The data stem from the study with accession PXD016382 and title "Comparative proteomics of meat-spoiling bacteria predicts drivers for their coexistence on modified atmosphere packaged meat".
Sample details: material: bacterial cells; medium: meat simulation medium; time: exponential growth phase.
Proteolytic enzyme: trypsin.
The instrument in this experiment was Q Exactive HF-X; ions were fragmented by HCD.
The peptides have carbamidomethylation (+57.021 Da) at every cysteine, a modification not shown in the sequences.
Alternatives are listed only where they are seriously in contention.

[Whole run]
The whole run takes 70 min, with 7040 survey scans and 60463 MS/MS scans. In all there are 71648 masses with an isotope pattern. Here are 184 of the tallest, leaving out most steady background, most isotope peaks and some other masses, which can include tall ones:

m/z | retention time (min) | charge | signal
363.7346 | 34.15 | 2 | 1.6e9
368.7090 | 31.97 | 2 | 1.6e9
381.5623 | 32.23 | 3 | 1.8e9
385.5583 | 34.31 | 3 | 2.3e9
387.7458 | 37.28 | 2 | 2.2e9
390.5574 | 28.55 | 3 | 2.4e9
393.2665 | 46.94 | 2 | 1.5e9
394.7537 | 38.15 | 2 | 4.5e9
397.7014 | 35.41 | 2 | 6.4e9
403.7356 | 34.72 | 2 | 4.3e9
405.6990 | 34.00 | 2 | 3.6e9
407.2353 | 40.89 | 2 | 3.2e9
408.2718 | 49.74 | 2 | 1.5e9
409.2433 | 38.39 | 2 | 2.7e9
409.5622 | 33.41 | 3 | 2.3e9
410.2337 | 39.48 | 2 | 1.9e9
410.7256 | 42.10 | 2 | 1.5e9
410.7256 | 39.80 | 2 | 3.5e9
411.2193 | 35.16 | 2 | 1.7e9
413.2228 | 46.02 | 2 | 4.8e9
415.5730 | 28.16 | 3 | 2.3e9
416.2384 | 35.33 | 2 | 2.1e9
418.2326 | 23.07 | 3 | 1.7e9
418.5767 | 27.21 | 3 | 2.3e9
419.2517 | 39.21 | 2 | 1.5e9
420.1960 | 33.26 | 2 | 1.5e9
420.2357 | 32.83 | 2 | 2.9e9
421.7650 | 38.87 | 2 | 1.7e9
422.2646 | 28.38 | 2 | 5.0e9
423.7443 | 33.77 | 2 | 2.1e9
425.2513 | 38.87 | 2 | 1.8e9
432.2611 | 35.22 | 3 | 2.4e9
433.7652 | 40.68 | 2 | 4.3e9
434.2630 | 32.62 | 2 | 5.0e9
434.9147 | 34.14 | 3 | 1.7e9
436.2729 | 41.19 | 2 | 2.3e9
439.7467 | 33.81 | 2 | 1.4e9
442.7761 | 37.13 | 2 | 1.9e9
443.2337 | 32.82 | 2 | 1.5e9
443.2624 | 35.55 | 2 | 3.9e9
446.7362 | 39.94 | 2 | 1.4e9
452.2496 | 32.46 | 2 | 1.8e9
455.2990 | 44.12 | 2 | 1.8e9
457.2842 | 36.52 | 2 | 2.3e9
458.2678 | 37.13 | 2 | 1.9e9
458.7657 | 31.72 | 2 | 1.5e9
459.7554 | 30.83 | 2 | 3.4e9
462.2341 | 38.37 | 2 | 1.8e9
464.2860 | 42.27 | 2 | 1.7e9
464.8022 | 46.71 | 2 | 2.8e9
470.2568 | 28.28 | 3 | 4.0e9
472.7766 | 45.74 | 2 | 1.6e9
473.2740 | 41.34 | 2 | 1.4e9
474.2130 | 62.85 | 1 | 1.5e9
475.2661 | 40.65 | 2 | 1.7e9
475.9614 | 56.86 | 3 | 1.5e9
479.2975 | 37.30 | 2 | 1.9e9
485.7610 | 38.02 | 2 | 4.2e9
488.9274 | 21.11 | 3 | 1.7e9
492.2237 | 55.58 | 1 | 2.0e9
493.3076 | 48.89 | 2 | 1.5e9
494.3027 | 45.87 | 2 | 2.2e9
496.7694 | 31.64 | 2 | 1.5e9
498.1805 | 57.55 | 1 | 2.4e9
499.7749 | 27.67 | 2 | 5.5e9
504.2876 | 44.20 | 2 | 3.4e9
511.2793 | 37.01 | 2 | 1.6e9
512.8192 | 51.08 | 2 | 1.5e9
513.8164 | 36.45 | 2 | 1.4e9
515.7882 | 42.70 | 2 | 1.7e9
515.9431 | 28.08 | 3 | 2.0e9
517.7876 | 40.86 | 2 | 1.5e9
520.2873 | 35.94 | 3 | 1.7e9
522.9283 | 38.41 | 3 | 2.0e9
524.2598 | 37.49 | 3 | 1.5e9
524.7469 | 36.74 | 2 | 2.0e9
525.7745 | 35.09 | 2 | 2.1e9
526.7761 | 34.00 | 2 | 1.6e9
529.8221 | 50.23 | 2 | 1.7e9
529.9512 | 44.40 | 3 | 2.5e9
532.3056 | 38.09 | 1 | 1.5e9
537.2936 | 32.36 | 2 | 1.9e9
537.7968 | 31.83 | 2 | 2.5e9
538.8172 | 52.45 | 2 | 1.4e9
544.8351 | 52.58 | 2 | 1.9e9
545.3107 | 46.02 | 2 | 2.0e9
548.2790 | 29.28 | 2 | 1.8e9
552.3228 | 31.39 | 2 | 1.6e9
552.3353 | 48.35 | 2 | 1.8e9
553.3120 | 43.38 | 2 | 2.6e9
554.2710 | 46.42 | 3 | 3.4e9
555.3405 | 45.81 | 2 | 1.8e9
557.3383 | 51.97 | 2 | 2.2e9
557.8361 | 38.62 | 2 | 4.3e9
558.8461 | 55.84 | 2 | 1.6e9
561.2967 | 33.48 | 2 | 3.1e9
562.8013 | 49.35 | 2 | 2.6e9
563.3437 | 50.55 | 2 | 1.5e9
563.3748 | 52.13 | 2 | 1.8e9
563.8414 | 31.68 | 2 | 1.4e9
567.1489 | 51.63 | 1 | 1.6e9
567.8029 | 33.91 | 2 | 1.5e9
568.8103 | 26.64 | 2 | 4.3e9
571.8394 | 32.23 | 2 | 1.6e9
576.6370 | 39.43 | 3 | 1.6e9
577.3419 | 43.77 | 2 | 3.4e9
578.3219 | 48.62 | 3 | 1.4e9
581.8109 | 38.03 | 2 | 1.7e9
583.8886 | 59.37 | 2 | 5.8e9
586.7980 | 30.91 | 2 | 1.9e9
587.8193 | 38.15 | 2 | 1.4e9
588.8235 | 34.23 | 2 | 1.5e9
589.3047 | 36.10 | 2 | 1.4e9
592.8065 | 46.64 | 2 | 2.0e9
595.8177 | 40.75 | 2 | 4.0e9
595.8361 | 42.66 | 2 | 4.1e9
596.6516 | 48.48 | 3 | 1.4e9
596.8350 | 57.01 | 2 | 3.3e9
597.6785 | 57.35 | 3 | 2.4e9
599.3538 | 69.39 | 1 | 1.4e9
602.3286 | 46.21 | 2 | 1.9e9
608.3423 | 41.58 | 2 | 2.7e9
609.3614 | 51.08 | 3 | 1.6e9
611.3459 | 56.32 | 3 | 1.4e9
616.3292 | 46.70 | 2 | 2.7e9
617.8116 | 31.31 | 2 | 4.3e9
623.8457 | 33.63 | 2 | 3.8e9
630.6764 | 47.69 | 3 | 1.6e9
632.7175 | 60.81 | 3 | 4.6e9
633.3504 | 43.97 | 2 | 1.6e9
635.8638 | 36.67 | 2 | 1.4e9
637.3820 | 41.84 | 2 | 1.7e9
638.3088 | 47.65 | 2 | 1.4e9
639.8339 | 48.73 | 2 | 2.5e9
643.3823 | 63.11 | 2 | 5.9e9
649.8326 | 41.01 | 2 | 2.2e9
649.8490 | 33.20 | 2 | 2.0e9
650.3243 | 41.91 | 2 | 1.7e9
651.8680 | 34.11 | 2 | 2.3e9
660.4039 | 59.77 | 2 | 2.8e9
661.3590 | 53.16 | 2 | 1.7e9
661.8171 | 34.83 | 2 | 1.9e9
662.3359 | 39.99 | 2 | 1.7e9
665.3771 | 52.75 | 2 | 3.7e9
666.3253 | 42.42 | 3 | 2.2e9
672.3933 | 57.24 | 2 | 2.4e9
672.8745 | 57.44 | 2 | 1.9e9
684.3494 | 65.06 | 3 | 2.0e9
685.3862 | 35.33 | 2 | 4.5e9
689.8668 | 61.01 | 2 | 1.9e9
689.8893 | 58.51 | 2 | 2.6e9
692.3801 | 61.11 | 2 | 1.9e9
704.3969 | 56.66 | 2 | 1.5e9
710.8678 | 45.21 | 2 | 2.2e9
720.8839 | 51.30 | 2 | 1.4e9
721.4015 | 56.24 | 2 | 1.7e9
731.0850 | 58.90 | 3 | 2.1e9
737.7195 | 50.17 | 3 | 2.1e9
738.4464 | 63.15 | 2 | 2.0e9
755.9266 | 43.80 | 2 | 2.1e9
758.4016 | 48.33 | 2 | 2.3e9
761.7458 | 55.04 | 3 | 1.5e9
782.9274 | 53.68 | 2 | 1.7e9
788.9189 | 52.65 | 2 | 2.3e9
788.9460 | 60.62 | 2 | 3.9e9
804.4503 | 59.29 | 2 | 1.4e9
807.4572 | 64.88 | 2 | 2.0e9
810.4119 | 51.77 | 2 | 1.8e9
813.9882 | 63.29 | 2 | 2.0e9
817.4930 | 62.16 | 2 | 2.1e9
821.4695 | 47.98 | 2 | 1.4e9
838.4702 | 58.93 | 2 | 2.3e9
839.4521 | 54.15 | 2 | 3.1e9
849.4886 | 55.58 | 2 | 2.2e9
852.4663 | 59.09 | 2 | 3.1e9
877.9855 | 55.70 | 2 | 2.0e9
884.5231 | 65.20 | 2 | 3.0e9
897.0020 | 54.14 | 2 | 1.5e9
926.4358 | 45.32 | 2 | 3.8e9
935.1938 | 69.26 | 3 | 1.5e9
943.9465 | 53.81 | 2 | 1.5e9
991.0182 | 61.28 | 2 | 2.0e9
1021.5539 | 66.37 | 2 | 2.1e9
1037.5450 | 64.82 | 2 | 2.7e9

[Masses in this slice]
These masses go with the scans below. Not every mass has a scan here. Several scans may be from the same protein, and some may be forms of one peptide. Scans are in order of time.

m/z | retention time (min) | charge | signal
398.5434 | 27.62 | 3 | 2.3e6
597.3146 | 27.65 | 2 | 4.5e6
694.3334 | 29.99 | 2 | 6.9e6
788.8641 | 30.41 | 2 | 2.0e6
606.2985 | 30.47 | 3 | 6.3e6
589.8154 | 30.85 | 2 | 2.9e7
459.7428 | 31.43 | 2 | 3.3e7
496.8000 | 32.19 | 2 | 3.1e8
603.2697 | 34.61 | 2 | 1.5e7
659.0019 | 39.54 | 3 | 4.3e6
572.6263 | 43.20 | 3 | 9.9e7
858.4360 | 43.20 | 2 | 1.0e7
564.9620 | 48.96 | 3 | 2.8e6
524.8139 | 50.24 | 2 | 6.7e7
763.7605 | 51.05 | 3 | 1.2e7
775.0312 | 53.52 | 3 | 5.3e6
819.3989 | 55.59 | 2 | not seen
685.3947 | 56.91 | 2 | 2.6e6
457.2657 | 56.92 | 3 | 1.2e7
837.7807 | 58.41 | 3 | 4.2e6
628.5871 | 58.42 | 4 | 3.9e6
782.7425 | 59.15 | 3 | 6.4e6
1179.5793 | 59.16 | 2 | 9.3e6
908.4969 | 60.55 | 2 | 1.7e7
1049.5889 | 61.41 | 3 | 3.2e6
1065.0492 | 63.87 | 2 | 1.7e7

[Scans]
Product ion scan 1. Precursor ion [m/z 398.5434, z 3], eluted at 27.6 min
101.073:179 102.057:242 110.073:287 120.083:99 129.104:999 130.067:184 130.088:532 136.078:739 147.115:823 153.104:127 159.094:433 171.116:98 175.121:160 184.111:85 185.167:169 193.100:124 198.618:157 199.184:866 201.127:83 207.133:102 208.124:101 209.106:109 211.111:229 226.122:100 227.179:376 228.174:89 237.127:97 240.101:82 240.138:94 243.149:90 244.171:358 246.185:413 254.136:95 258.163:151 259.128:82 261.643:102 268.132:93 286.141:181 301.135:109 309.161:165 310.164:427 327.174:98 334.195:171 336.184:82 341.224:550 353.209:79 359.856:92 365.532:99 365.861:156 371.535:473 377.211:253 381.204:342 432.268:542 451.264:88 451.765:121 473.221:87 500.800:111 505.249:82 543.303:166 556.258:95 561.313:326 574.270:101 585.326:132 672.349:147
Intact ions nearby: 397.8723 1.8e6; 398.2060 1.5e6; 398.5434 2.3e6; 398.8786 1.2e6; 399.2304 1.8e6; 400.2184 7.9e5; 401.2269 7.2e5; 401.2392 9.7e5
Proposed peptide: M(+15.99)KTQQEWVK
Chance of being right: 99%
Protein: Cupin (BTBSAS_40007, A0A1D2K3K9)
Annotation: 101.073 is imm(Q); 102.057 is imm(E); 129.104 is y1-H2O; 130.088 is y1-NH3; 147.115 is y1; 159.094 is imm(W); 208.124 is y3-NH3++; 228.174 is y2-H2O; 246.185 is y2; 336.184 is y5-H2O++; 377.211 is p-CH4SO+++; 432.268 is y3; 505.249 is b4; 543.303 is y4-H2O; 561.313 is y4; 672.349 is y5-NH3

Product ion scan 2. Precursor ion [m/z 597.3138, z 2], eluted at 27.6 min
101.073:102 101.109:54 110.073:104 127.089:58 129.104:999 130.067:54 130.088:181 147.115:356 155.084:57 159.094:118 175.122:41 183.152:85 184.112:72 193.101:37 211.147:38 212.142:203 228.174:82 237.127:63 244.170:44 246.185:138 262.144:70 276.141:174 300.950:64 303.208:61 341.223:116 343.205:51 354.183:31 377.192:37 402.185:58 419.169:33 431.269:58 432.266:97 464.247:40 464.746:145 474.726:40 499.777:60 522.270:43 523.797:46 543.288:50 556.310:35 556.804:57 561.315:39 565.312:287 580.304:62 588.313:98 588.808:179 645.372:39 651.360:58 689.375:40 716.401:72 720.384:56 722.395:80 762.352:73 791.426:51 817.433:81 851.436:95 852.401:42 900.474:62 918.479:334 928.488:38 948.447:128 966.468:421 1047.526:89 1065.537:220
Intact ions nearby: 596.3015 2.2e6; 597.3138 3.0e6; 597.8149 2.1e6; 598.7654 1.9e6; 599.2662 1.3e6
The same neutral mass as scan 1, in a different charge state and at about the same time. The peaks in common include scan 1's y1, y2, y3 and y4.
Proposed peptide: M(+15.99)KTQQEWVK
Chance of being right: 99%
Protein: Cupin (BTBSAS_40007, A0A1D2K3K9)
Annotation: 101.073 is imm(Q); 101.109 is imm(K); 129.104 is y1-H2O; 130.088 is y1-NH3; 147.115 is y1; 159.094 is imm(W); 212.142 is b2-CH4SO; 228.174 is y2-H2O; 246.185 is y2; 276.141 is b2; 377.192 is b3; 432.266 is y3; 474.726 is b7++; 523.797 is y8++; 561.315 is y4; 565.312 is p-CH4SO++; 689.375 is y5; 762.352 is b6; 817.433 is y6; 900.474 is y7-H2O; 918.479 is y7

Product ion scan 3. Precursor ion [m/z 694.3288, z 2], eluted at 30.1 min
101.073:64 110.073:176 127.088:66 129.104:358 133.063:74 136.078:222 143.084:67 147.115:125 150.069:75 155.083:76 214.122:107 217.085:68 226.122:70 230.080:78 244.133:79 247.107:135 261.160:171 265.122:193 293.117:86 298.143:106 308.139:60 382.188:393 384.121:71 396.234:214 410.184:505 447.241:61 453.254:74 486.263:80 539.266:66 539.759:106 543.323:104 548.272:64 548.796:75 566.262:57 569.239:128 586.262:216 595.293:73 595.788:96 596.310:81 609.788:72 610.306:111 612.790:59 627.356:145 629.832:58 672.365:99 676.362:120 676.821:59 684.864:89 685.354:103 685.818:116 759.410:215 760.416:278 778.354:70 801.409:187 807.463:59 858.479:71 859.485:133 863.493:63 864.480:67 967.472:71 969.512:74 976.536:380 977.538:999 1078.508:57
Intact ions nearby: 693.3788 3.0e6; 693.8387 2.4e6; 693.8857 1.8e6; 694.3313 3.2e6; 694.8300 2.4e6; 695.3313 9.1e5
Proposed peptide: YEQNKDYWNK
Chance of being right: 99%
Protein: Peptide ABC transporter substrate-binding protein (CNY62_04355, A0A1D2LU74)
Annotation: 101.073 is imm(Q); 129.104 is y1-H2O; 136.078 is imm(Y); 147.115 is y1; 244.133 is y2-NH3; 261.160 is y2; 265.122 is a2; 293.117 is b2; 447.241 is y3; 539.266 is y8-H2O++; 539.759 is y8-NH3++; 548.272 is y8++; 610.306 is y4; 612.790 is y9++; 685.818 is p-NH3++; 778.354 is b6; 967.472 is y7; 1078.508 is y8-NH3
Apparently also in the isolation window: DTVKVEEPAGNNN, charge 2, m/z 693.84; its peaks: 133.063 is y1; 217.085 is b2; 247.107 is y2; 543.323 is b5; 586.262 is y6; 672.365 is b6; 801.409 is b7

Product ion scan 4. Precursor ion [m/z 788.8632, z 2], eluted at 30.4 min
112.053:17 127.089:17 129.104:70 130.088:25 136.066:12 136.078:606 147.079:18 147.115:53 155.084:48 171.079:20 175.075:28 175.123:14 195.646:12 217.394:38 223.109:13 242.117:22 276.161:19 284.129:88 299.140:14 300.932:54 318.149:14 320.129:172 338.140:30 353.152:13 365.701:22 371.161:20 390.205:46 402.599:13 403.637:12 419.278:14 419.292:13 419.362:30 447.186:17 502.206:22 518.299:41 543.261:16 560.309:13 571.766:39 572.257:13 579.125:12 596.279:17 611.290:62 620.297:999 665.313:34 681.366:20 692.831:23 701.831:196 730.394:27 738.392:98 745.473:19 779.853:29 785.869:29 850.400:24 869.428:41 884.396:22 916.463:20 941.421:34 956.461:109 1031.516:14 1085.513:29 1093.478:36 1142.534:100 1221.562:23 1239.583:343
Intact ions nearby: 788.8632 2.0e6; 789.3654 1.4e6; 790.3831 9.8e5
Proposed peptide: SSYPGESMGYKNEK
Chance of being right: 99%
Protein: Peptide ABC transporter substrate-binding protein (CNY62_04355, A0A1D2LU74)
Annotation: 127.089 is int PG-CO; 129.104 is y1-H2O; 130.088 is y1-NH3; 136.078 is imm(Y); 147.079 is a2; 147.115 is y1; 155.084 is int PG; 175.075 is b2; 276.161 is y2; 284.129 is int PGE; 318.149 is int YPG; 320.129 is b3-H2O; 338.140 is b3; 371.161 is int PGES; 390.205 is y3; 502.206 is int PGESM; 518.299 is y4; 543.261 is y9++; 571.766 is y10++; 611.290 is y11-H2O++; 620.297 is y11++; 681.366 is y5; 692.831 is y12-H2O++; 701.831 is y12++; 738.392 is y6; 779.853 is p-H2O++; 869.428 is y7; 956.461 is y8; 1085.513 is y9; 1142.534 is y10; 1221.562 is y11-H2O; 1239.583 is y11

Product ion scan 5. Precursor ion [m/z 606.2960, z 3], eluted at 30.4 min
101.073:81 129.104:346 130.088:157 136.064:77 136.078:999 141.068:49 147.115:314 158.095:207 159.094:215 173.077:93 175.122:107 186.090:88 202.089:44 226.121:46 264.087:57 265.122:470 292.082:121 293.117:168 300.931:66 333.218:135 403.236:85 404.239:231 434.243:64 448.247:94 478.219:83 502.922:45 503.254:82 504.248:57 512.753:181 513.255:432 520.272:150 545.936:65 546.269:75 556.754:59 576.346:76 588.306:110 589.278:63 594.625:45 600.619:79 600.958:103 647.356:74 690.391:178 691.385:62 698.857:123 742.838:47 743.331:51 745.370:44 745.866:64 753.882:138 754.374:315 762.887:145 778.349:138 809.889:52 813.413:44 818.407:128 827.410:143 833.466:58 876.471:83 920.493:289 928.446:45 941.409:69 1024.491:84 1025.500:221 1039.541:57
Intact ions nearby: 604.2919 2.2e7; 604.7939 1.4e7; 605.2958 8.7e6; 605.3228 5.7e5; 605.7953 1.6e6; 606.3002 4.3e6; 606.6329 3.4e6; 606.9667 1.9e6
Relative to scan 3, this peptide measures about 429.22 Da heavier. Recurring here: scan 3's b2, b6 and y1. Shifted by that mass, divided by the ion's charge: that scan's y2 to 690.391 (y6 here), y3 to 876.471 (y7 here), y4 to 1039.541 (y8 here), y8++ to 762.887 (y12++ here), y9++ to 827.410 (y13++ here).
Proposed peptide: YEQNKDYWNKDSVK
Chance of being right: 99%
Protein: Peptide ABC transporter substrate-binding protein (CNY62_04355, A0A1D2LU74)
Annotation: 101.073 is imm(Q); 129.104 is y1-H2O; 130.088 is y1-NH3; 136.078 is imm(Y); 147.115 is y1; 159.094 is imm(W); 265.122 is a2; 293.117 is b2; 333.218 is y3; 448.247 is y4; 520.272 is y8++; 576.346 is y5; 600.619 is p-NH3+++; 600.958 is p-NH3+++ isotope; 690.391 is y6; 698.857 is y11++; 742.838 is b11++; 753.882 is y12-H2O++; 754.374 is y12-NH3++; 762.887 is y12++; 778.349 is b6; 818.407 is y13-H2O++; 827.410 is y13++; 876.471 is y7; 941.409 is b7; 1039.541 is y8

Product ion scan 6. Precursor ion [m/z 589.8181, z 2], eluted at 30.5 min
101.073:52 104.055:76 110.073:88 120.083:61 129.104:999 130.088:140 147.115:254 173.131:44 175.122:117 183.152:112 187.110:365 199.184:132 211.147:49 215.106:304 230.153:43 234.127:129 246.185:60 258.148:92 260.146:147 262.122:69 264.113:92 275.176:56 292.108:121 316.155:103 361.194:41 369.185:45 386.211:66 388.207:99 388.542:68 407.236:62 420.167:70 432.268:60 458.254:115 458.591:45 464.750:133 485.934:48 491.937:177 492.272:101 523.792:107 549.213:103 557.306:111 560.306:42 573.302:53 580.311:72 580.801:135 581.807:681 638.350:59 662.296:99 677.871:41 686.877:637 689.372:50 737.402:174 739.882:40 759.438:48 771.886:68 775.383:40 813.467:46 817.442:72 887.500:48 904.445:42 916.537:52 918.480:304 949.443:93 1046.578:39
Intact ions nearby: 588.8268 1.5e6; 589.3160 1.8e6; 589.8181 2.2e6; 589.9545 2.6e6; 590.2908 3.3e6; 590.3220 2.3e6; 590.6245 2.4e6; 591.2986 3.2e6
Proposed peptide: MKTQQEWVK with an M+1 precursor
Chance of being right: 99%
Protein: Cupin (BTBSAS_40007, A0A1D2K3K9)
Annotation: 101.073 is imm(Q); 104.055 is imm(M); 129.104 is y1-H2O; 130.088 is y1-NH3; 147.115 is y1; 246.185 is y2; 260.146 is b2; 361.194 is b3; 432.268 is y3; 523.792 is y8++; 580.311 is p-H2O++; 580.801 is p-NH3++; 689.372 is y5; 918.480 is y7; 1046.578 is y8

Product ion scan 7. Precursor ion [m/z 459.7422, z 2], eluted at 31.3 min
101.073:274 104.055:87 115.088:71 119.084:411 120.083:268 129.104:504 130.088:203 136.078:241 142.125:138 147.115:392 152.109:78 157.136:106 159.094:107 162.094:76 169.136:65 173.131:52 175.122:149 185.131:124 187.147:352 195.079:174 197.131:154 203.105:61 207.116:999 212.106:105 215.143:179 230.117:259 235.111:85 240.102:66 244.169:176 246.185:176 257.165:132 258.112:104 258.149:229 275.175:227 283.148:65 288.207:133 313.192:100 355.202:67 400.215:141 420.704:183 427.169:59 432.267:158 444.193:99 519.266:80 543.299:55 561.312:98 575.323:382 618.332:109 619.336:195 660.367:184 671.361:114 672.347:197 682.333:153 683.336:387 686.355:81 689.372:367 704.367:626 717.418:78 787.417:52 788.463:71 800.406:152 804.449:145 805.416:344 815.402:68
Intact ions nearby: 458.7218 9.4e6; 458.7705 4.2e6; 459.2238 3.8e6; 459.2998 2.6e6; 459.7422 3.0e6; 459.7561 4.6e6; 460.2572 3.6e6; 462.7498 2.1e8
Relative to scan 1, this peptide measures about 275.14 Da lighter. Shared peaks include that scan's y1, y2, y3 and y4. Moved by the same mass: scan 1's b4 to 230.117 (b2 here).
Proposed peptide: TQQEWVK
Chance of being right: 90%
Protein: Cupin (BTBSAS_40007, A0A1D2K3K9)
Annotation: 101.073 is imm(Q); 129.104 is y1-H2O; 130.088 is y1-NH3; 147.115 is y1; 159.094 is imm(W); 212.106 is b2-H2O; 230.117 is b2; 246.185 is y2; 400.215 is y6-H2O++; 432.267 is y3; 444.193 is int QEW; 543.299 is y4-H2O; 561.312 is y4; 671.361 is y5-H2O; 672.347 is y5-NH3; 689.372 is y5; 800.406 is y6-NH3

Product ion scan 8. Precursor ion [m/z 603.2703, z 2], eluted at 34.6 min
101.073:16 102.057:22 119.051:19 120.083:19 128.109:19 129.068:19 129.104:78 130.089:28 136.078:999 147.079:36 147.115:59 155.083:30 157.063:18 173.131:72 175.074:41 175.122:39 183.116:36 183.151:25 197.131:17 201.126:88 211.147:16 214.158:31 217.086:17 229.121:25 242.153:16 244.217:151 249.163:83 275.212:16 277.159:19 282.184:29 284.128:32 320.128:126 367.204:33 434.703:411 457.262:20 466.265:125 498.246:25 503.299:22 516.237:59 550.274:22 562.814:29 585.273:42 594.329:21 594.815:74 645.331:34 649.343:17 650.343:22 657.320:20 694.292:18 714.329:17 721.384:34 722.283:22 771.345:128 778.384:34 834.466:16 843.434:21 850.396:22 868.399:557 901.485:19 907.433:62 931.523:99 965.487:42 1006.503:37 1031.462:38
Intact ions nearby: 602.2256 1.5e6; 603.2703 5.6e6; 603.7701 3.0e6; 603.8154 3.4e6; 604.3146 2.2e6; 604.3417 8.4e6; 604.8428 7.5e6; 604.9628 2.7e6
Relative to scan 4, this peptide measures about 371.19 Da lighter. The peaks in common include that scan's b2 and y1. Moved by the same mass: scan 4's y6 to 367.204 (y3 here), y7 to 498.246 (y4 here), y8 to 585.273 (y5 here), y9 to 714.329 (y6 here), y10 to 771.345 (y7 here).
Proposed peptide: SSYPGESMGYK
Chance of being right: 99%
Protein: Peptide ABC transporter substrate-binding protein (CNY62_04355, A0A1D2LU74)
Annotation: 102.057 is imm(E); 129.104 is y1-H2O; 130.089 is y1-NH3; 136.078 is imm(Y); 147.079 is a2; 147.115 is y1; 155.083 is int PG; 157.063 is b2-H2O; 175.074 is b2; 217.086 is int ES; 284.128 is int PGE; 320.128 is b3-H2O; 367.204 is y3; 434.703 is y8++; 498.246 is y4; 516.237 is y9++; 585.273 is y5; 714.329 is y6; 771.345 is y7; 850.396 is y8-H2O; 868.399 is y8; 1031.462 is y9
Apparently also in the isolation window: VTVEEVNAAM(+15.99)K, charge 2, m/z 603.81; its peaks: 201.126 is b2; 550.274 is y5; 649.343 is y6; 778.384 is y7; 907.433 is y8; 1006.503 is y9

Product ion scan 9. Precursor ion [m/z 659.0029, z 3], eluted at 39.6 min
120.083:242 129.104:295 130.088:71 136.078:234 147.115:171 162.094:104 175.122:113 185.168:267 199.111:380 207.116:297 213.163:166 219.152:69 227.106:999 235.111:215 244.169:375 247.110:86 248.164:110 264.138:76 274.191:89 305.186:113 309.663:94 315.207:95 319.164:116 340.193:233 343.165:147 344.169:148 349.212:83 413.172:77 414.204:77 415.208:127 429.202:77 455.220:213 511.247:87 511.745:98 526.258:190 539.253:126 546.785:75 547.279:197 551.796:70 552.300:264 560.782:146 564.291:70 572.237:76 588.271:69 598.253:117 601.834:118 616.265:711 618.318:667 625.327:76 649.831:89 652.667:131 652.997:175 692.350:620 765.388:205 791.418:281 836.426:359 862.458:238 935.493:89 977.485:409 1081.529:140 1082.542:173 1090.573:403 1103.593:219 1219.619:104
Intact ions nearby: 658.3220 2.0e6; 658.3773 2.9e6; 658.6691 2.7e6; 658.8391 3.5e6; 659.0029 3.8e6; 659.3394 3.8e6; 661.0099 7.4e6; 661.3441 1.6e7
Proposed peptide: QYKDNKDFVAFPGDTTK with an M+1 precursor
Chance of being right: 98%
Protein: Peptide ABC transporter substrate-binding protein (CNY62_04355, A0A1D2LU74)
Annotation: 120.083 is imm(F); 129.104 is y1-H2O; 130.088 is y1-NH3; 136.078 is imm(Y); 147.115 is y1; 248.164 is y2; 264.138 is a2; 309.663 is y6++; 349.212 is y3; 511.247 is b8-H2O++; 511.745 is b8-H2O++ isotope; 560.782 is b9-H2O++; 618.318 is y6; 652.667 is p-H2O+++; 652.997 is p-NH3+++; 765.388 is y7; 836.426 is y8; 935.493 is y9

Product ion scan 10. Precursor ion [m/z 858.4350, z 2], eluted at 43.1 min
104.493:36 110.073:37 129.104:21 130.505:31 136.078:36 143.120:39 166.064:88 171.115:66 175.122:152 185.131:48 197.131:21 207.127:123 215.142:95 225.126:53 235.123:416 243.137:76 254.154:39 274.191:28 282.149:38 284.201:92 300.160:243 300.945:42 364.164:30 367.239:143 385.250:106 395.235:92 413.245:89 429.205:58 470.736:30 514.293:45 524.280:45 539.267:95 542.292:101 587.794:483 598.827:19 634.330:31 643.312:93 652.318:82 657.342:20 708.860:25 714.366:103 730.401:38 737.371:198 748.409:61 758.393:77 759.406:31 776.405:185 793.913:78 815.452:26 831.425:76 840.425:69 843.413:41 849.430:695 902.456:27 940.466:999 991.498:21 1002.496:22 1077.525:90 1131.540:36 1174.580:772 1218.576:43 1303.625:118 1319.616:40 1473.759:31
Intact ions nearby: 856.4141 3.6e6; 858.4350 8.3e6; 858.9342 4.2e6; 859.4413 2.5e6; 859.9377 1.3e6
Proposed peptide: ELGLEPHPEGGYYVR
Chance of being right: 99%
Protein: Cupin (BTBSAS_40007, A0A1D2K3K9)
Annotation: 110.073 is imm(H); 136.078 is imm(Y); 143.120 is int LG-CO; 171.115 is int LG; 175.122 is y1; 207.127 is int PH-CO; 215.142 is a2; 225.126 is b2-H2O; 235.123 is int PH; 243.137 is b2; 274.191 is y2; 282.149 is b3-H2O; 284.201 is int LGL; 300.160 is b3; 364.164 is int EPH; 385.250 is a4; 395.235 is b4-H2O; 413.245 is b4; 470.736 is y8++; 514.293 is a5; 524.280 is b5-H2O; 539.267 is y9++; 542.292 is b5; 587.794 is y10++; 643.312 is y11-H2O++; 652.318 is y11++; 657.342 is y5; 708.860 is y12++; 714.366 is y6; 737.371 is y13++; 748.409 is a7; 758.393 is b7-H2O; 776.405 is b7; 793.913 is y14++; 843.413 is y7; 849.430 is p-H2O++; 940.466 is y8; 1002.496 is b9; 1077.525 is y9; 1174.580 is y10; 1303.625 is y11

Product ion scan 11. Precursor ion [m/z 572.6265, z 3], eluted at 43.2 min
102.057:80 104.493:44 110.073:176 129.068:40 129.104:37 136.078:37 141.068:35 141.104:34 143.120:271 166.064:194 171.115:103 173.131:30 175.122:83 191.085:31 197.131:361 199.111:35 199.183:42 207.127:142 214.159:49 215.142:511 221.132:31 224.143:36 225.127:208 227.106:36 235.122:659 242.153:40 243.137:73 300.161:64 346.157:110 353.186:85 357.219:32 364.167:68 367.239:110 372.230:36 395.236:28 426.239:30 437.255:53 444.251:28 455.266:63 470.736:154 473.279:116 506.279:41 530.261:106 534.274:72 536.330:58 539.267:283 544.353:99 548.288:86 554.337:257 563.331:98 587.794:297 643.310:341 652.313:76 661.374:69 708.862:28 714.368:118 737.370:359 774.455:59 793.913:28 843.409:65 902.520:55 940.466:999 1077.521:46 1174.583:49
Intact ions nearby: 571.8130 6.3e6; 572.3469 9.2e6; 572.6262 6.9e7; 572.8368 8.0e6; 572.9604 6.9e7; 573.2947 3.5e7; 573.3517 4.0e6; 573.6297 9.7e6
The same neutral mass as scan 10, at another charge and at about the same time. Shared peaks include that scan's y9, y9++, y10, y10++, y11++, y12++, y13++ and y14++.
Proposed peptide: ELGLEPHPEGGYYVR
Chance of being right: 99%
Protein: Cupin (BTBSAS_40007, A0A1D2K3K9)
Annotation: 102.057 is a1; 110.073 is imm(H); 136.078 is imm(Y); 143.120 is int LG-CO; 171.115 is int LG; 175.122 is y1; 199.111 is int EP-CO; 207.127 is int PH-CO; 215.142 is a2; 225.127 is b2-H2O; 227.106 is int EP; 235.122 is int PH; 243.137 is b2; 300.161 is b3; 346.157 is int EPH-H2O; 364.167 is int EPH; 395.236 is b4-H2O; 437.255 is y3; 470.736 is y8++; 530.261 is b10++; 539.267 is y9++; 587.794 is y10++; 643.310 is y11-H2O++; 652.313 is y11++; 708.862 is y12++; 714.368 is y6; 737.370 is y13++; 793.913 is y14++; 843.409 is y7; 940.466 is y8; 1077.521 is y9; 1174.583 is y10
Apparently also in the isolation window: QLQLLTNSAR, charge 2, m/z 572.34; its peaks: 242.153 is b2; 548.288 is y5; 661.374 is y6; 774.455 is y7; 902.520 is y8

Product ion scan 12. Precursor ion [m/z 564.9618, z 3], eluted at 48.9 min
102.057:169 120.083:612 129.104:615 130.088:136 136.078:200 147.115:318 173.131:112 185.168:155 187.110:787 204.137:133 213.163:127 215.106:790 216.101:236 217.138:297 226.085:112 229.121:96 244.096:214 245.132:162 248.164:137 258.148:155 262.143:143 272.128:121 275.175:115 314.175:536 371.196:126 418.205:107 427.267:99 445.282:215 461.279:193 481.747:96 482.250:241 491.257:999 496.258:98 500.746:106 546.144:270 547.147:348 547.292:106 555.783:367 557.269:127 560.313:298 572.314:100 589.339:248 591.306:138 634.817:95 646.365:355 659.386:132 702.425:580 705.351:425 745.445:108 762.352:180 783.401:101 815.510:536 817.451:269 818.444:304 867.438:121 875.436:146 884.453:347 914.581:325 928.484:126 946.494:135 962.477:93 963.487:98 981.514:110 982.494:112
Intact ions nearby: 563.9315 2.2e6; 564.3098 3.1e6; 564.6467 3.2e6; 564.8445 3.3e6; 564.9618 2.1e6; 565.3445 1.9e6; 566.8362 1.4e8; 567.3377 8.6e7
Proposed peptide: NEKFDQLINDVETK
Chance of being right: 99%
Protein: Peptide ABC transporter substrate-binding protein (CNY62_04355, A0A1D2LU74)
Annotation: 102.057 is imm(E); 120.083 is imm(F); 129.104 is y1-H2O; 130.088 is y1-NH3; 147.115 is y1; 216.101 is a2; 226.085 is b2-H2O; 244.096 is b2; 248.164 is y2; 591.306 is y5; 705.351 is y6; 762.352 is b6; 818.444 is y7; 875.436 is b7
Apparently also in the isolation window: DVVLLQSGIGK, charge 2, m/z 564.84; its peaks: 204.137 is y2; 215.106 is b2; 314.175 is b3; 461.279 is y5; 589.339 is y6; 702.425 is y7; 815.510 is y8; 914.581 is y9

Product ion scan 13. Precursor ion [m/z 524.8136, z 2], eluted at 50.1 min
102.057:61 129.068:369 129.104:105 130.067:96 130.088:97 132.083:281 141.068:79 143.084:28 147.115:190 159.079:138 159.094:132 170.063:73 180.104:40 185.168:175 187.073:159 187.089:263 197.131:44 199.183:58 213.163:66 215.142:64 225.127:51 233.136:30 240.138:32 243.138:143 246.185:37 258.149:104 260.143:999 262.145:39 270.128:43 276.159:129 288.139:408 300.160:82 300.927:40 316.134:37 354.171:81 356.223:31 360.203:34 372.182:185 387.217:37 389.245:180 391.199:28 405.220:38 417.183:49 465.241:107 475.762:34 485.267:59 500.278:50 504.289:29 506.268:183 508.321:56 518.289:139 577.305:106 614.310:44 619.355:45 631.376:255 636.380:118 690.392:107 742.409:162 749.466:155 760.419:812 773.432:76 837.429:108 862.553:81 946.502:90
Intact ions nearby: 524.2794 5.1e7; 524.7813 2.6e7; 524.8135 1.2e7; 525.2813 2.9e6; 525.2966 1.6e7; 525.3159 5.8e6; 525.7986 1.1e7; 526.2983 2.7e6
Proposed peptide: GELLQYVVK
Chance of being right: 90%
Protein: Cupin (BTBSAS_40007, A0A1D2K3K9)
Annotation: 102.057 is imm(E); 129.104 is y1-H2O; 130.088 is y1-NH3; 147.115 is y1; 159.079 is a2; 187.073 is b2; 246.185 is y2; 300.160 is b3; 508.321 is y4; 619.355 is y5-NH3; 636.380 is y5; 749.466 is y6; 862.553 is y7
Apparently also in the isolation window: TWELELEK, charge 2, m/z 524.28; its peaks: 276.159 is y2; 288.139 is b2; 389.245 is y3; 417.183 is b3; 518.289 is y4; 631.376 is y5; 760.419 is y6; 946.502 is y7

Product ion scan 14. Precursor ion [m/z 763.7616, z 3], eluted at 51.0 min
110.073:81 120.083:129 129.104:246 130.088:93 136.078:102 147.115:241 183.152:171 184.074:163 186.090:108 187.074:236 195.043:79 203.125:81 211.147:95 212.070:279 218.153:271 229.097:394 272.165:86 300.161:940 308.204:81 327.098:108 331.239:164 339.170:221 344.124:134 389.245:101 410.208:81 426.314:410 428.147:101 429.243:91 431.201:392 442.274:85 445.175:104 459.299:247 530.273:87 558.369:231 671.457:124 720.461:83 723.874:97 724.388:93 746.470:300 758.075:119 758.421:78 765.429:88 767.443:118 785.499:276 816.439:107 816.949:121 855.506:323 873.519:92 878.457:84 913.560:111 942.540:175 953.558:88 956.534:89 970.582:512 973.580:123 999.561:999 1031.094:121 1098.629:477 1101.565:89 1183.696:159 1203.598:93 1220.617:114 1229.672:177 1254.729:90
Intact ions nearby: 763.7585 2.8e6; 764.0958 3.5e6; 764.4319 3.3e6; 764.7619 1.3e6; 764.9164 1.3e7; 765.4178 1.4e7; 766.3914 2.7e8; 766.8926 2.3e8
Proposed peptide: NNDTVLVHAAAGGVGQNLVQIAK
Chance of being right: 99%
Protein: Quinone oxidoreductase (BTBSAS_160049, A0A1D2L2M9)
Annotation: 110.073 is imm(H); 129.104 is y1-H2O; 130.088 is y1-NH3; 147.115 is y1; 186.090 is int GQ; 212.070 is b2-NH3; 218.153 is y2; 229.097 is b2; 327.098 is b3-NH3; 331.239 is y3; 344.124 is b3; 428.147 is b4-NH3; 429.243 is int DTVL; 442.274 is y4-NH3; 445.175 is b4; 459.299 is y4; 558.369 is y5; 671.457 is y6; 767.443 is y16++; 785.499 is y7; 873.519 is y18++; 913.560 is y8; 953.558 is y9-NH3; 970.582 is y9; 973.580 is y20++; 1031.094 is y21++; 1183.696 is y12; 1203.598 is b13-NH3; 1220.617 is b13; 1254.729 is y13

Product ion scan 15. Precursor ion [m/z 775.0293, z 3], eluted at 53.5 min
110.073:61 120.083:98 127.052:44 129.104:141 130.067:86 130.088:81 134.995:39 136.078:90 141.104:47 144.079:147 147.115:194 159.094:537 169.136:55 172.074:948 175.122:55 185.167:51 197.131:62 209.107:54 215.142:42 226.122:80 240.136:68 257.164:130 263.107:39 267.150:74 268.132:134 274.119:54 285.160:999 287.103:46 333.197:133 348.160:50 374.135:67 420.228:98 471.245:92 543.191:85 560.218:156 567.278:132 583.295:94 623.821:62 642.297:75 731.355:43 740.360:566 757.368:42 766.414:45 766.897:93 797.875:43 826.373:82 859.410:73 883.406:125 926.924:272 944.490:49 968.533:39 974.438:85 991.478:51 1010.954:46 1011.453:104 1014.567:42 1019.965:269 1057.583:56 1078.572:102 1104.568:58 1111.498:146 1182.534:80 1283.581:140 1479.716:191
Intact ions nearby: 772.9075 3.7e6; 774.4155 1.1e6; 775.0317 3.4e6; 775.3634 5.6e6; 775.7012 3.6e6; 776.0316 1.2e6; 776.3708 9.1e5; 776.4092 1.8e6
Proposed peptide: NGIWSNGDPVTAHDFEYSWK
Chance of being right: 99%
Protein: Peptide ABC transporter substrate-binding protein (CNY62_04355, A0A1D2LU74)
Annotation: 110.073 is imm(H); 120.083 is imm(F); 129.104 is y1-H2O; 130.088 is y1-NH3; 136.078 is imm(Y); 144.079 is a2; 147.115 is y1; 159.094 is imm(W); 169.136 is int PV-CO; 172.074 is b2; 197.131 is int PV; 209.107 is int AH; 257.164 is a3; 263.107 is int DF; 267.150 is b3-H2O; 268.132 is b3-NH3; 285.160 is b3; 287.103 is int NGD; 333.197 is y2; 348.160 is y5-NH3++; 374.135 is int SNGD; 420.228 is y3; 471.245 is b4; 583.295 is y4; 642.297 is y10++; 731.355 is y12-H2O++; 740.360 is y12++; 797.875 is y13++; 859.410 is y6; 883.406 is y15++; 926.924 is y16++; 974.438 is y7; 1010.954 is y17-H2O++; 1011.453 is y17-NH3++; 1019.965 is y17++; 1111.498 is y8; 1182.534 is y9; 1283.581 is y10; 1479.716 is y12

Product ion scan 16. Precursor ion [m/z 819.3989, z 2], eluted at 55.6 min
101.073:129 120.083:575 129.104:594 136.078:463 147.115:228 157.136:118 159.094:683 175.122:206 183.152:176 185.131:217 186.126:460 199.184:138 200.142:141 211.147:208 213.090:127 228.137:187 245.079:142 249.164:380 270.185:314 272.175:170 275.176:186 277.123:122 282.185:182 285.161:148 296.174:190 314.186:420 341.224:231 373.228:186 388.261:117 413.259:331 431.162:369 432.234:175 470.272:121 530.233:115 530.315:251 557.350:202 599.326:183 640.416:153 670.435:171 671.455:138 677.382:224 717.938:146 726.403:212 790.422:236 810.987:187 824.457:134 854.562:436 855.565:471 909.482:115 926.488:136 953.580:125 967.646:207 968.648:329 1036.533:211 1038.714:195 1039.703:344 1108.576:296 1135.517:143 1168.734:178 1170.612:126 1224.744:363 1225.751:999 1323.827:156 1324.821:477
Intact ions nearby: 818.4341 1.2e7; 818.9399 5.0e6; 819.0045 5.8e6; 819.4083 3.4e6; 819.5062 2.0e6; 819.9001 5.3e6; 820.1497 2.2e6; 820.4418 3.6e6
Proposed peptide: DEWVAQTLDFTANK
Chance of being right: 90%
Protein: Quinone oxidoreductase (BTBSAS_160049, A0A1D2L2M9)
Annotation: 101.073 is imm(Q); 120.083 is imm(F); 129.104 is y1-H2O; 147.115 is y1; 159.094 is imm(W); 245.079 is b2; 431.162 is b3; 530.233 is b4; 790.422 is y7-H2O; 909.482 is y8; 1108.576 is y10
Apparently also in the isolation window: GKQVGEAIAILALTPR, charge 2, m/z 819.00; its peaks: 175.122 is y1; 186.126 is b2; 272.175 is y2; 314.186 is b3; 373.228 is y3; 413.259 is b4; 557.350 is y5; 599.326 is b6; 670.435 is y6; 854.562 is y8; 967.646 is y9; 1224.744 is y12

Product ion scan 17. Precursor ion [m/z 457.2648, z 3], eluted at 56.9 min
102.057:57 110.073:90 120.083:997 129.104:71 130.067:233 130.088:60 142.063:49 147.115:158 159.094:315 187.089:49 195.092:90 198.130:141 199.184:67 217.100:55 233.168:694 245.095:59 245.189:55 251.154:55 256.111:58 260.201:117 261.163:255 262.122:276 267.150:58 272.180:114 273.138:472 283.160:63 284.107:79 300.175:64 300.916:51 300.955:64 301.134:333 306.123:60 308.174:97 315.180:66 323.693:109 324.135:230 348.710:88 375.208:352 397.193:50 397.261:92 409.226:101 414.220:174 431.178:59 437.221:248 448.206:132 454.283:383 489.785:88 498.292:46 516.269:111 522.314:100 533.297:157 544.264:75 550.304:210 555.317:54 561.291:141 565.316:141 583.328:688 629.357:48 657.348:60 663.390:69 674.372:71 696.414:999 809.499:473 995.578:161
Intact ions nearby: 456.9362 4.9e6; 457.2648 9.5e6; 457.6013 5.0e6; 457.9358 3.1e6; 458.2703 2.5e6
Proposed peptide: LFNWLLEGHIK
Chance of being right: 99%
Protein: Quinone oxidoreductase (BTBSAS_160049, A0A1D2L2M9)
Annotation: 102.057 is imm(E); 110.073 is imm(H); 120.083 is imm(F); 129.104 is y1-H2O; 130.088 is y1-NH3; 147.115 is y1; 159.094 is imm(W); 195.092 is int GH; 233.168 is a2; 251.154 is int HI; 260.201 is y2; 261.163 is b2; 262.122 is int FN; 272.180 is int WL-CO; 273.138 is int NW-CO; 283.160 is y5-H2O++; 300.175 is int WL; 301.134 is int NW; 306.123 is int EGH-H2O; 308.174 is int GHI; 324.135 is int EGH; 348.710 is y6++; 375.208 is b3; 397.261 is y3; 414.220 is int NWL; 437.221 is int LEGH; 448.206 is int FNW; 454.283 is y4; 489.785 is y8-NH3++; 498.292 is y8++; 533.297 is a4; 544.264 is b4-NH3; 555.317 is y9++; 561.291 is b4; 565.316 is y5-H2O; 583.328 is y5; 657.348 is b5-NH3; 674.372 is b5; 696.414 is y6; 809.499 is y7; 995.578 is y8

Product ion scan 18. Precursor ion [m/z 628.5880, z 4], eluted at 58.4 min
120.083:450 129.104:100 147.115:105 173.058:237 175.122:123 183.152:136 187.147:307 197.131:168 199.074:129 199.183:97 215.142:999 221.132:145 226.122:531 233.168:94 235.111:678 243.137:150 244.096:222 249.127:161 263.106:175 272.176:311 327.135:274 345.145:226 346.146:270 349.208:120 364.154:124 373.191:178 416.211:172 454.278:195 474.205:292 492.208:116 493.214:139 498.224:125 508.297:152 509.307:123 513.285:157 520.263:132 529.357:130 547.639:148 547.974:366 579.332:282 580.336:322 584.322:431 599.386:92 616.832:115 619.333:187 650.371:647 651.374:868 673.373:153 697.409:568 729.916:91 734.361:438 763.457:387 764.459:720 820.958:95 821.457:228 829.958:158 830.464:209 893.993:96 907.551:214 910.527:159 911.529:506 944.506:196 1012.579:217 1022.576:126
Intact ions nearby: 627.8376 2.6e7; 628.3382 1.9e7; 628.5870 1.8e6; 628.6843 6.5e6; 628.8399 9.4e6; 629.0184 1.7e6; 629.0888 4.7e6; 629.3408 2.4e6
Proposed peptide: DFTLFTQAELLASHSNHPEIIK
Chance of being right: 99%
Protein: Cupin (BTBSAS_40007, A0A1D2K3K9)
Annotation: 120.083 is imm(F); 129.104 is y1-H2O; 147.115 is y1; 187.147 is y3++; 235.111 is a2; 263.106 is b2; 346.146 is b3-H2O; 364.154 is b3; 599.386 is y5; 616.832 is y11++; 673.373 is y12++; 729.916 is y13++; 820.958 is y15-H2O++; 829.958 is y15++; 830.464 is y15++ isotope; 893.993 is y16++; 944.506 is y17++
Apparently also in the isolation window: EIPQFFVDPIIATHAGK, charge 3, m/z 628.35; its peaks: 243.137 is b2; 513.285 is y5; 584.322 is y6; 697.409 is y7; 907.551 is y9; 1022.576 is y10

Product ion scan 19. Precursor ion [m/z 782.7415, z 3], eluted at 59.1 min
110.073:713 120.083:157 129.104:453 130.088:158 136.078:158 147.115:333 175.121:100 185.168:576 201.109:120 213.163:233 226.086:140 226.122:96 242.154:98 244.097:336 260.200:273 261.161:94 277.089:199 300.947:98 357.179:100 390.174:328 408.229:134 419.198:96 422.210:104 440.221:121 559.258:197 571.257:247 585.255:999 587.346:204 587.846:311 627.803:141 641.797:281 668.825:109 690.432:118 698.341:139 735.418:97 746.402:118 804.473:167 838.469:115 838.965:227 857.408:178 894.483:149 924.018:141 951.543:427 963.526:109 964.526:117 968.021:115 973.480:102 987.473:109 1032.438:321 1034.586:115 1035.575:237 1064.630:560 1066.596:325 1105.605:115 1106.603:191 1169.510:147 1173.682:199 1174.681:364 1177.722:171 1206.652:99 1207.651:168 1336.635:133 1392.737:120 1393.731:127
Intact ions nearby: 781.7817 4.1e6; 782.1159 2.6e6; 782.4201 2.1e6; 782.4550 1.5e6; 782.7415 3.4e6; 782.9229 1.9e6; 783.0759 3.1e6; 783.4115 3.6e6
Proposed peptide: (-17.03)-QGDKFGTDAEHILFNGPYIIK
Chance of being right: 99%
Protein: Peptide ABC transporter substrate-binding protein (CNY62_04355, A0A1D2LU74)
Annotation: 110.073 is imm(H); 120.083 is imm(F); 129.104 is y1-H2O; 130.088 is y1-NH3; 136.078 is imm(Y); 147.115 is y1; 260.200 is y2; 559.258 is b5; 585.255 is b11++; 641.797 is b12++; 690.432 is y6; 698.341 is b13++; 804.473 is y7; 857.408 is b16++; 894.483 is y16++; 951.543 is y8; 968.021 is y17++; 987.473 is b18++; 1032.438 is b10; 1064.630 is y9; 1169.510 is b11; 1177.722 is y10
Apparently also in the isolation window: ENLTAAEVIDVFNK, charge 2, m/z 781.92; its peaks: 244.097 is b2; 261.161 is y2; 408.229 is y3; 735.418 is y6; 963.526 is y8; 1105.605 is y10; 1206.652 is y11

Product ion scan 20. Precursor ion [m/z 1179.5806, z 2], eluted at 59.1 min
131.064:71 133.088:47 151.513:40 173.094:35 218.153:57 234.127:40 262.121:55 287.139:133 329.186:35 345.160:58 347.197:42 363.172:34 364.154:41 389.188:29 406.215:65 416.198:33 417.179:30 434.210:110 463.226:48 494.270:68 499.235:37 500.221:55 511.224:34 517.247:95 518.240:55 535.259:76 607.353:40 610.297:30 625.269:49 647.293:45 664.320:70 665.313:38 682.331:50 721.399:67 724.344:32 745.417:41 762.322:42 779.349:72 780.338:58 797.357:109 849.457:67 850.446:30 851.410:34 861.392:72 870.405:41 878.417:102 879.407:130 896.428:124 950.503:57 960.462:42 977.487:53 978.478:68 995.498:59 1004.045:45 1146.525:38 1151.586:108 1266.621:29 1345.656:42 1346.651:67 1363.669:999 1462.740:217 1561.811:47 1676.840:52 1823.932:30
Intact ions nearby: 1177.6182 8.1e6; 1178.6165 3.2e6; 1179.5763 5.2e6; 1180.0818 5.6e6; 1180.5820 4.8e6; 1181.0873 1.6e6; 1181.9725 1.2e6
Proposed peptide: TANFTFDVVPDSNTGANLFEAK
Chance of being right: 99%
Protein: Peptide ABC transporter substrate-binding protein (CNY62_04355, A0A1D2LU74)
Annotation: 173.094 is b2; 218.153 is y2; 234.127 is int NF-CO; 262.121 is int NF; 287.139 is b3; 329.186 is y3-H2O; 345.160 is int NFT-H2O; 347.197 is y3; 363.172 is int NFT; 364.154 is int TFD; 406.215 is a4; 416.198 is b4-H2O; 417.179 is b4-NH3; 434.210 is b4; 463.226 is int TFDV; 494.270 is y4; 511.224 is int FTFD; 517.247 is b5-H2O; 535.259 is b5; 607.353 is y5; 664.320 is b6-H2O; 682.331 is b6; 721.399 is y6; 779.349 is b7-H2O; 780.338 is b7-NH3; 797.357 is b7; 849.457 is y8; 878.417 is b8-H2O; 879.407 is b8-NH3; 896.428 is b8; 950.503 is y9; 977.487 is b9-H2O; 978.478 is b9-NH3; 995.498 is b9; 1151.586 is y11; 1266.621 is y12; 1345.656 is y13-H2O; 1346.651 is y13-NH3; 1363.669 is y13; 1462.740 is y14; 1561.811 is y15; 1676.840 is y16

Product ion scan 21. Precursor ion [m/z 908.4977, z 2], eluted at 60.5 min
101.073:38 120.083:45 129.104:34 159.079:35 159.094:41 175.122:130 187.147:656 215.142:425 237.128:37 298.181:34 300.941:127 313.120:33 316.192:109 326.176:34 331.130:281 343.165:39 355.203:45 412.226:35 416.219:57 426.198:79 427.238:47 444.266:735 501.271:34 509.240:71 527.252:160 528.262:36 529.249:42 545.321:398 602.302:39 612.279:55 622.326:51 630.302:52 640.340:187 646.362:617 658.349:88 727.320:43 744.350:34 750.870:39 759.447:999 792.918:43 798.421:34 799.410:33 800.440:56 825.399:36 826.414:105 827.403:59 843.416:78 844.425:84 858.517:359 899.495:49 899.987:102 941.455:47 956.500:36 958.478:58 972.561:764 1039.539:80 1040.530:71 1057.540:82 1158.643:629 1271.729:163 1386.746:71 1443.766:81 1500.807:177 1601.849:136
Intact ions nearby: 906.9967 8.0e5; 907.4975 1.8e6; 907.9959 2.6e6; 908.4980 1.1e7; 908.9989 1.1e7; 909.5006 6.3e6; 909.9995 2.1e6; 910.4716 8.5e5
Proposed peptide: TLTGGDLWNVLTTPTAR
Chance of being right: 99%
Protein: Quinone oxidoreductase (BTBSAS_160049, A0A1D2L2M9)
Annotation: 159.079 is int TG; 159.094 is imm(W); 175.122 is y1; 187.147 is a2; 215.142 is b2; 298.181 is b3-H2O; 316.192 is b3; 331.130 is int TGGD; 343.165 is int GGDL; 355.203 is b4-H2O; 412.226 is b5-H2O; 427.238 is y4-NH3; 444.266 is y4; 527.252 is b6-H2O; 529.249 is int DLWN; 640.340 is b7-H2O; 646.362 is y6; 658.349 is b7; 759.447 is y7; 792.918 is y15-NH3++; 826.414 is b8-H2O; 844.425 is b8; 858.517 is y8; 899.495 is p-H2O++; 899.987 is p-NH3++; 941.455 is b9-NH3; 958.478 is b9; 972.561 is y9; 1039.539 is b10-H2O; 1057.540 is b10; 1158.643 is y10; 1271.729 is y11; 1386.746 is y12; 1500.807 is y14; 1601.849 is y15

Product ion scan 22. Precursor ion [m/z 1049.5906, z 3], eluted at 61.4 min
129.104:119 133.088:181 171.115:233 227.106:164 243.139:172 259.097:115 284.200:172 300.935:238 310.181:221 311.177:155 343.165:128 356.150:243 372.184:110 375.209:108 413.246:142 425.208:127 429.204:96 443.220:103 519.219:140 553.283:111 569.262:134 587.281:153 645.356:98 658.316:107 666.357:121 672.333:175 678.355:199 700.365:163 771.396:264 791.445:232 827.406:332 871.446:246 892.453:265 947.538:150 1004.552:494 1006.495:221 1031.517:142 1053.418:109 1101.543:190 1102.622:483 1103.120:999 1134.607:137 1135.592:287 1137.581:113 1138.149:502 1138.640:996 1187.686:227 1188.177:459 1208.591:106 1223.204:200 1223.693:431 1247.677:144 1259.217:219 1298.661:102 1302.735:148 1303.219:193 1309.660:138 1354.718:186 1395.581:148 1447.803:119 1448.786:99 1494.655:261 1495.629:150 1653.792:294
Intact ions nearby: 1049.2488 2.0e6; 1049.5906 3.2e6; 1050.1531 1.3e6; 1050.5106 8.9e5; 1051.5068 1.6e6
Proposed peptide: VAIEESAAVAPLFVNSVTVLKNPELQDYK with an M+2 precursor
Chance of being right: 55%
Lower-ranked matches: VAIEESAAVAPLFVN(+0.98)SVTVLKNPELQDYK with an M+1 precursor, probability 35%
Either deamidation, or the instrument picked a heavier isotope.
Protein: Peptide ABC transporter substrate-binding protein (CNY62_04355, A0A1D2LU74)
Annotation under the best match: 129.104 is y1-H2O; 171.115 is b2; 284.200 is b3; 310.181 is y2; 413.246 is b4; 425.208 is y3; 666.357 is y5; 700.365 is b7; 771.396 is b8; 892.453 is y7; 1006.495 is y8; 1102.622 is y19++; 1103.120 is y19++ isotope; 1134.607 is y9; 1138.149 is y20++; 1138.640 is y20++ isotope; 1187.686 is y21++; 1223.204 is y22++; 1247.677 is y10; 1447.803 is y12

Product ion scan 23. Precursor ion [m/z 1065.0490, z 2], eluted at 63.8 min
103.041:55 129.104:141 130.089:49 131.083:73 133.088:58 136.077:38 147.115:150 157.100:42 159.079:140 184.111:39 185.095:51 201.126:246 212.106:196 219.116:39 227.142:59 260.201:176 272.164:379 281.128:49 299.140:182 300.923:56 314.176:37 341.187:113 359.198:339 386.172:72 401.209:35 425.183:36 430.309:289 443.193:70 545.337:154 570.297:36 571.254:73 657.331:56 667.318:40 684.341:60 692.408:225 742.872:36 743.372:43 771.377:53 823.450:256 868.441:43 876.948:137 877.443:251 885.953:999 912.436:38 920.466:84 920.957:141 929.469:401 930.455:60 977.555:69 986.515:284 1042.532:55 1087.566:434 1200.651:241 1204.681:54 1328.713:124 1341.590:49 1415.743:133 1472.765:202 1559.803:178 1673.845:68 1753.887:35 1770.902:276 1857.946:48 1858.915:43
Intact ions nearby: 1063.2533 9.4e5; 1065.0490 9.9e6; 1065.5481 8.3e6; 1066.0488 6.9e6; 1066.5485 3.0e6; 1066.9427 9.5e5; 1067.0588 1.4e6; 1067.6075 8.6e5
Proposed peptide: SAISPNSGSQLTYMFDGLLK
Chance of being right: 99%
Protein: Peptide ABC transporter substrate-binding protein (CNY62_04355, A0A1D2LU74)
Annotation: 129.104 is y1-H2O; 130.089 is y1-NH3; 131.083 is a2; 136.077 is imm(Y); 147.115 is y1; 157.100 is int SP-CO; 159.079 is b2; 184.111 is int PN-CO; 185.095 is int SP; 201.126 is int IS; 212.106 is int PN; 260.201 is y2; 272.164 is b3; 281.128 is int SPN-H2O; 299.140 is int SPN; 341.187 is b4-H2O; 359.198 is b4; 386.172 is int SPNS; 430.309 is y4; 443.193 is int PNSGS; 545.337 is y5; 570.297 is b6; 571.254 is int PNSGSQ; 657.331 is b7; 692.408 is y6; 823.450 is y7; 876.948 is y16-H2O++; 877.443 is y16-NH3++; 885.953 is y16++; 920.466 is y17-H2O++; 920.957 is y17-NH3++; 929.469 is y17++; 986.515 is y8; 1042.532 is b11; 1087.566 is y9; 1200.651 is y10; 1328.713 is y11; 1415.743 is y12; 1472.765 is y13; 1559.803 is y14; 1673.845 is y15; 1753.887 is y16-NH3; 1770.902 is y16; 1857.946 is y17

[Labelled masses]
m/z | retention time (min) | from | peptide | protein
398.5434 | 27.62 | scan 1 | M(+15.99)KTQQEWVK | Cupin (A0A1D2K3K9)
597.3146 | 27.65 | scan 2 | M(+15.99)KTQQEWVK | Cupin (A0A1D2K3K9)
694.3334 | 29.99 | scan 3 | YEQNKDYWNK | Peptide ABC transporter substrate-binding protein (A0A1D2LU74)
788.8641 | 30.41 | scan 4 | SSYPGESMGYKNEK | Peptide ABC transporter substrate-binding protein (A0A1D2LU74)
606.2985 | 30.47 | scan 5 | YEQNKDYWNKDSVK | Peptide ABC transporter substrate-binding protein (A0A1D2LU74)
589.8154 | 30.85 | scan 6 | MKTQQEWVK with an M+1 precursor | Cupin (A0A1D2K3K9)
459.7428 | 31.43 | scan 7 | TQQEWVK | Cupin (A0A1D2K3K9)
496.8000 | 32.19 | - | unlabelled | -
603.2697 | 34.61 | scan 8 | SSYPGESMGYK | Peptide ABC transporter substrate-binding protein (A0A1D2LU74)
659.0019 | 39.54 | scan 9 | QYKDNKDFVAFPGDTTK with an M+1 precursor | Peptide ABC transporter substrate-binding protein (A0A1D2LU74)
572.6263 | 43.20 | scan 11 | ELGLEPHPEGGYYVR | Cupin (A0A1D2K3K9)
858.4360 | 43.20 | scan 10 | ELGLEPHPEGGYYVR | Cupin (A0A1D2K3K9)
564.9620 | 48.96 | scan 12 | NEKFDQLINDVETK | Peptide ABC transporter substrate-binding protein (A0A1D2LU74)
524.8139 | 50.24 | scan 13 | GELLQYVVK | Cupin (A0A1D2K3K9)
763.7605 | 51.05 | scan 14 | NNDTVLVHAAAGGVGQNLVQIAK | Quinone oxidoreductase (A0A1D2L2M9)
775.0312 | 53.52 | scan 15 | NGIWSNGDPVTAHDFEYSWK | Peptide ABC transporter substrate-binding protein (A0A1D2LU74)
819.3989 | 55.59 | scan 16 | DEWVAQTLDFTANK | Quinone oxidoreductase (A0A1D2L2M9)
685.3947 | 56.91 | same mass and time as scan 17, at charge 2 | LFNWLLEGHIK | Quinone oxidoreductase (A0A1D2L2M9)
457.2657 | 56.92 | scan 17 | LFNWLLEGHIK | Quinone oxidoreductase (A0A1D2L2M9)
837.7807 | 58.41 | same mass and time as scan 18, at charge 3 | DFTLFTQAELLASHSNHPEIIK | Cupin (A0A1D2K3K9)
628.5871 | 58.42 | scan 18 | DFTLFTQAELLASHSNHPEIIK | Cupin (A0A1D2K3K9)
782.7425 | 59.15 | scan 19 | (-17.03)-QGDKFGTDAEHILFNGPYIIK | Peptide ABC transporter substrate-binding protein (A0A1D2LU74)
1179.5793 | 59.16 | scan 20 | TANFTFDVVPDSNTGANLFEAK | Peptide ABC transporter substrate-binding protein (A0A1D2LU74)
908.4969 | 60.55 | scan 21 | TLTGGDLWNVLTTPTAR | Quinone oxidoreductase (A0A1D2L2M9)
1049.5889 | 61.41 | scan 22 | VAIEESAAVAPLFVNSVTVLKNPELQDYK with an M+2 precursor (uncertain) | Peptide ABC transporter substrate-binding protein (A0A1D2LU74)
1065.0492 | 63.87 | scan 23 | SAISPNSGSQLTYMFDGLLK | Peptide ABC transporter substrate-binding protein (A0A1D2LU74)

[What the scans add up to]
- Scans 1, 2, 6, 7, 10, 11, 13 and 18: 5 peptides of Cupin (BTBSAS_40007, A0A1D2K3K9). These scans cover residues 1-24, 97-105 and 135-156 of its 165 residues.
- Scans 3, 4, 5, 8, 9, 12, 15, 19, 20, 22 and 23: 11 peptides of Peptide ABC transporter substrate-binding protein (CNY62_04355, A0A1D2LU74). These scans cover residues 111-150, 206-226, 237-272, 286-302, 470-494 and 512-540 of its 556 residues.
- Scans 14, 16, 17 and 21: 4 peptides of Quinone oxidoreductase (BTBSAS_160049, A0A1D2L2M9). These scans cover residues 140-162, 194-207, 257-273 and 280-290 of its 322 residues.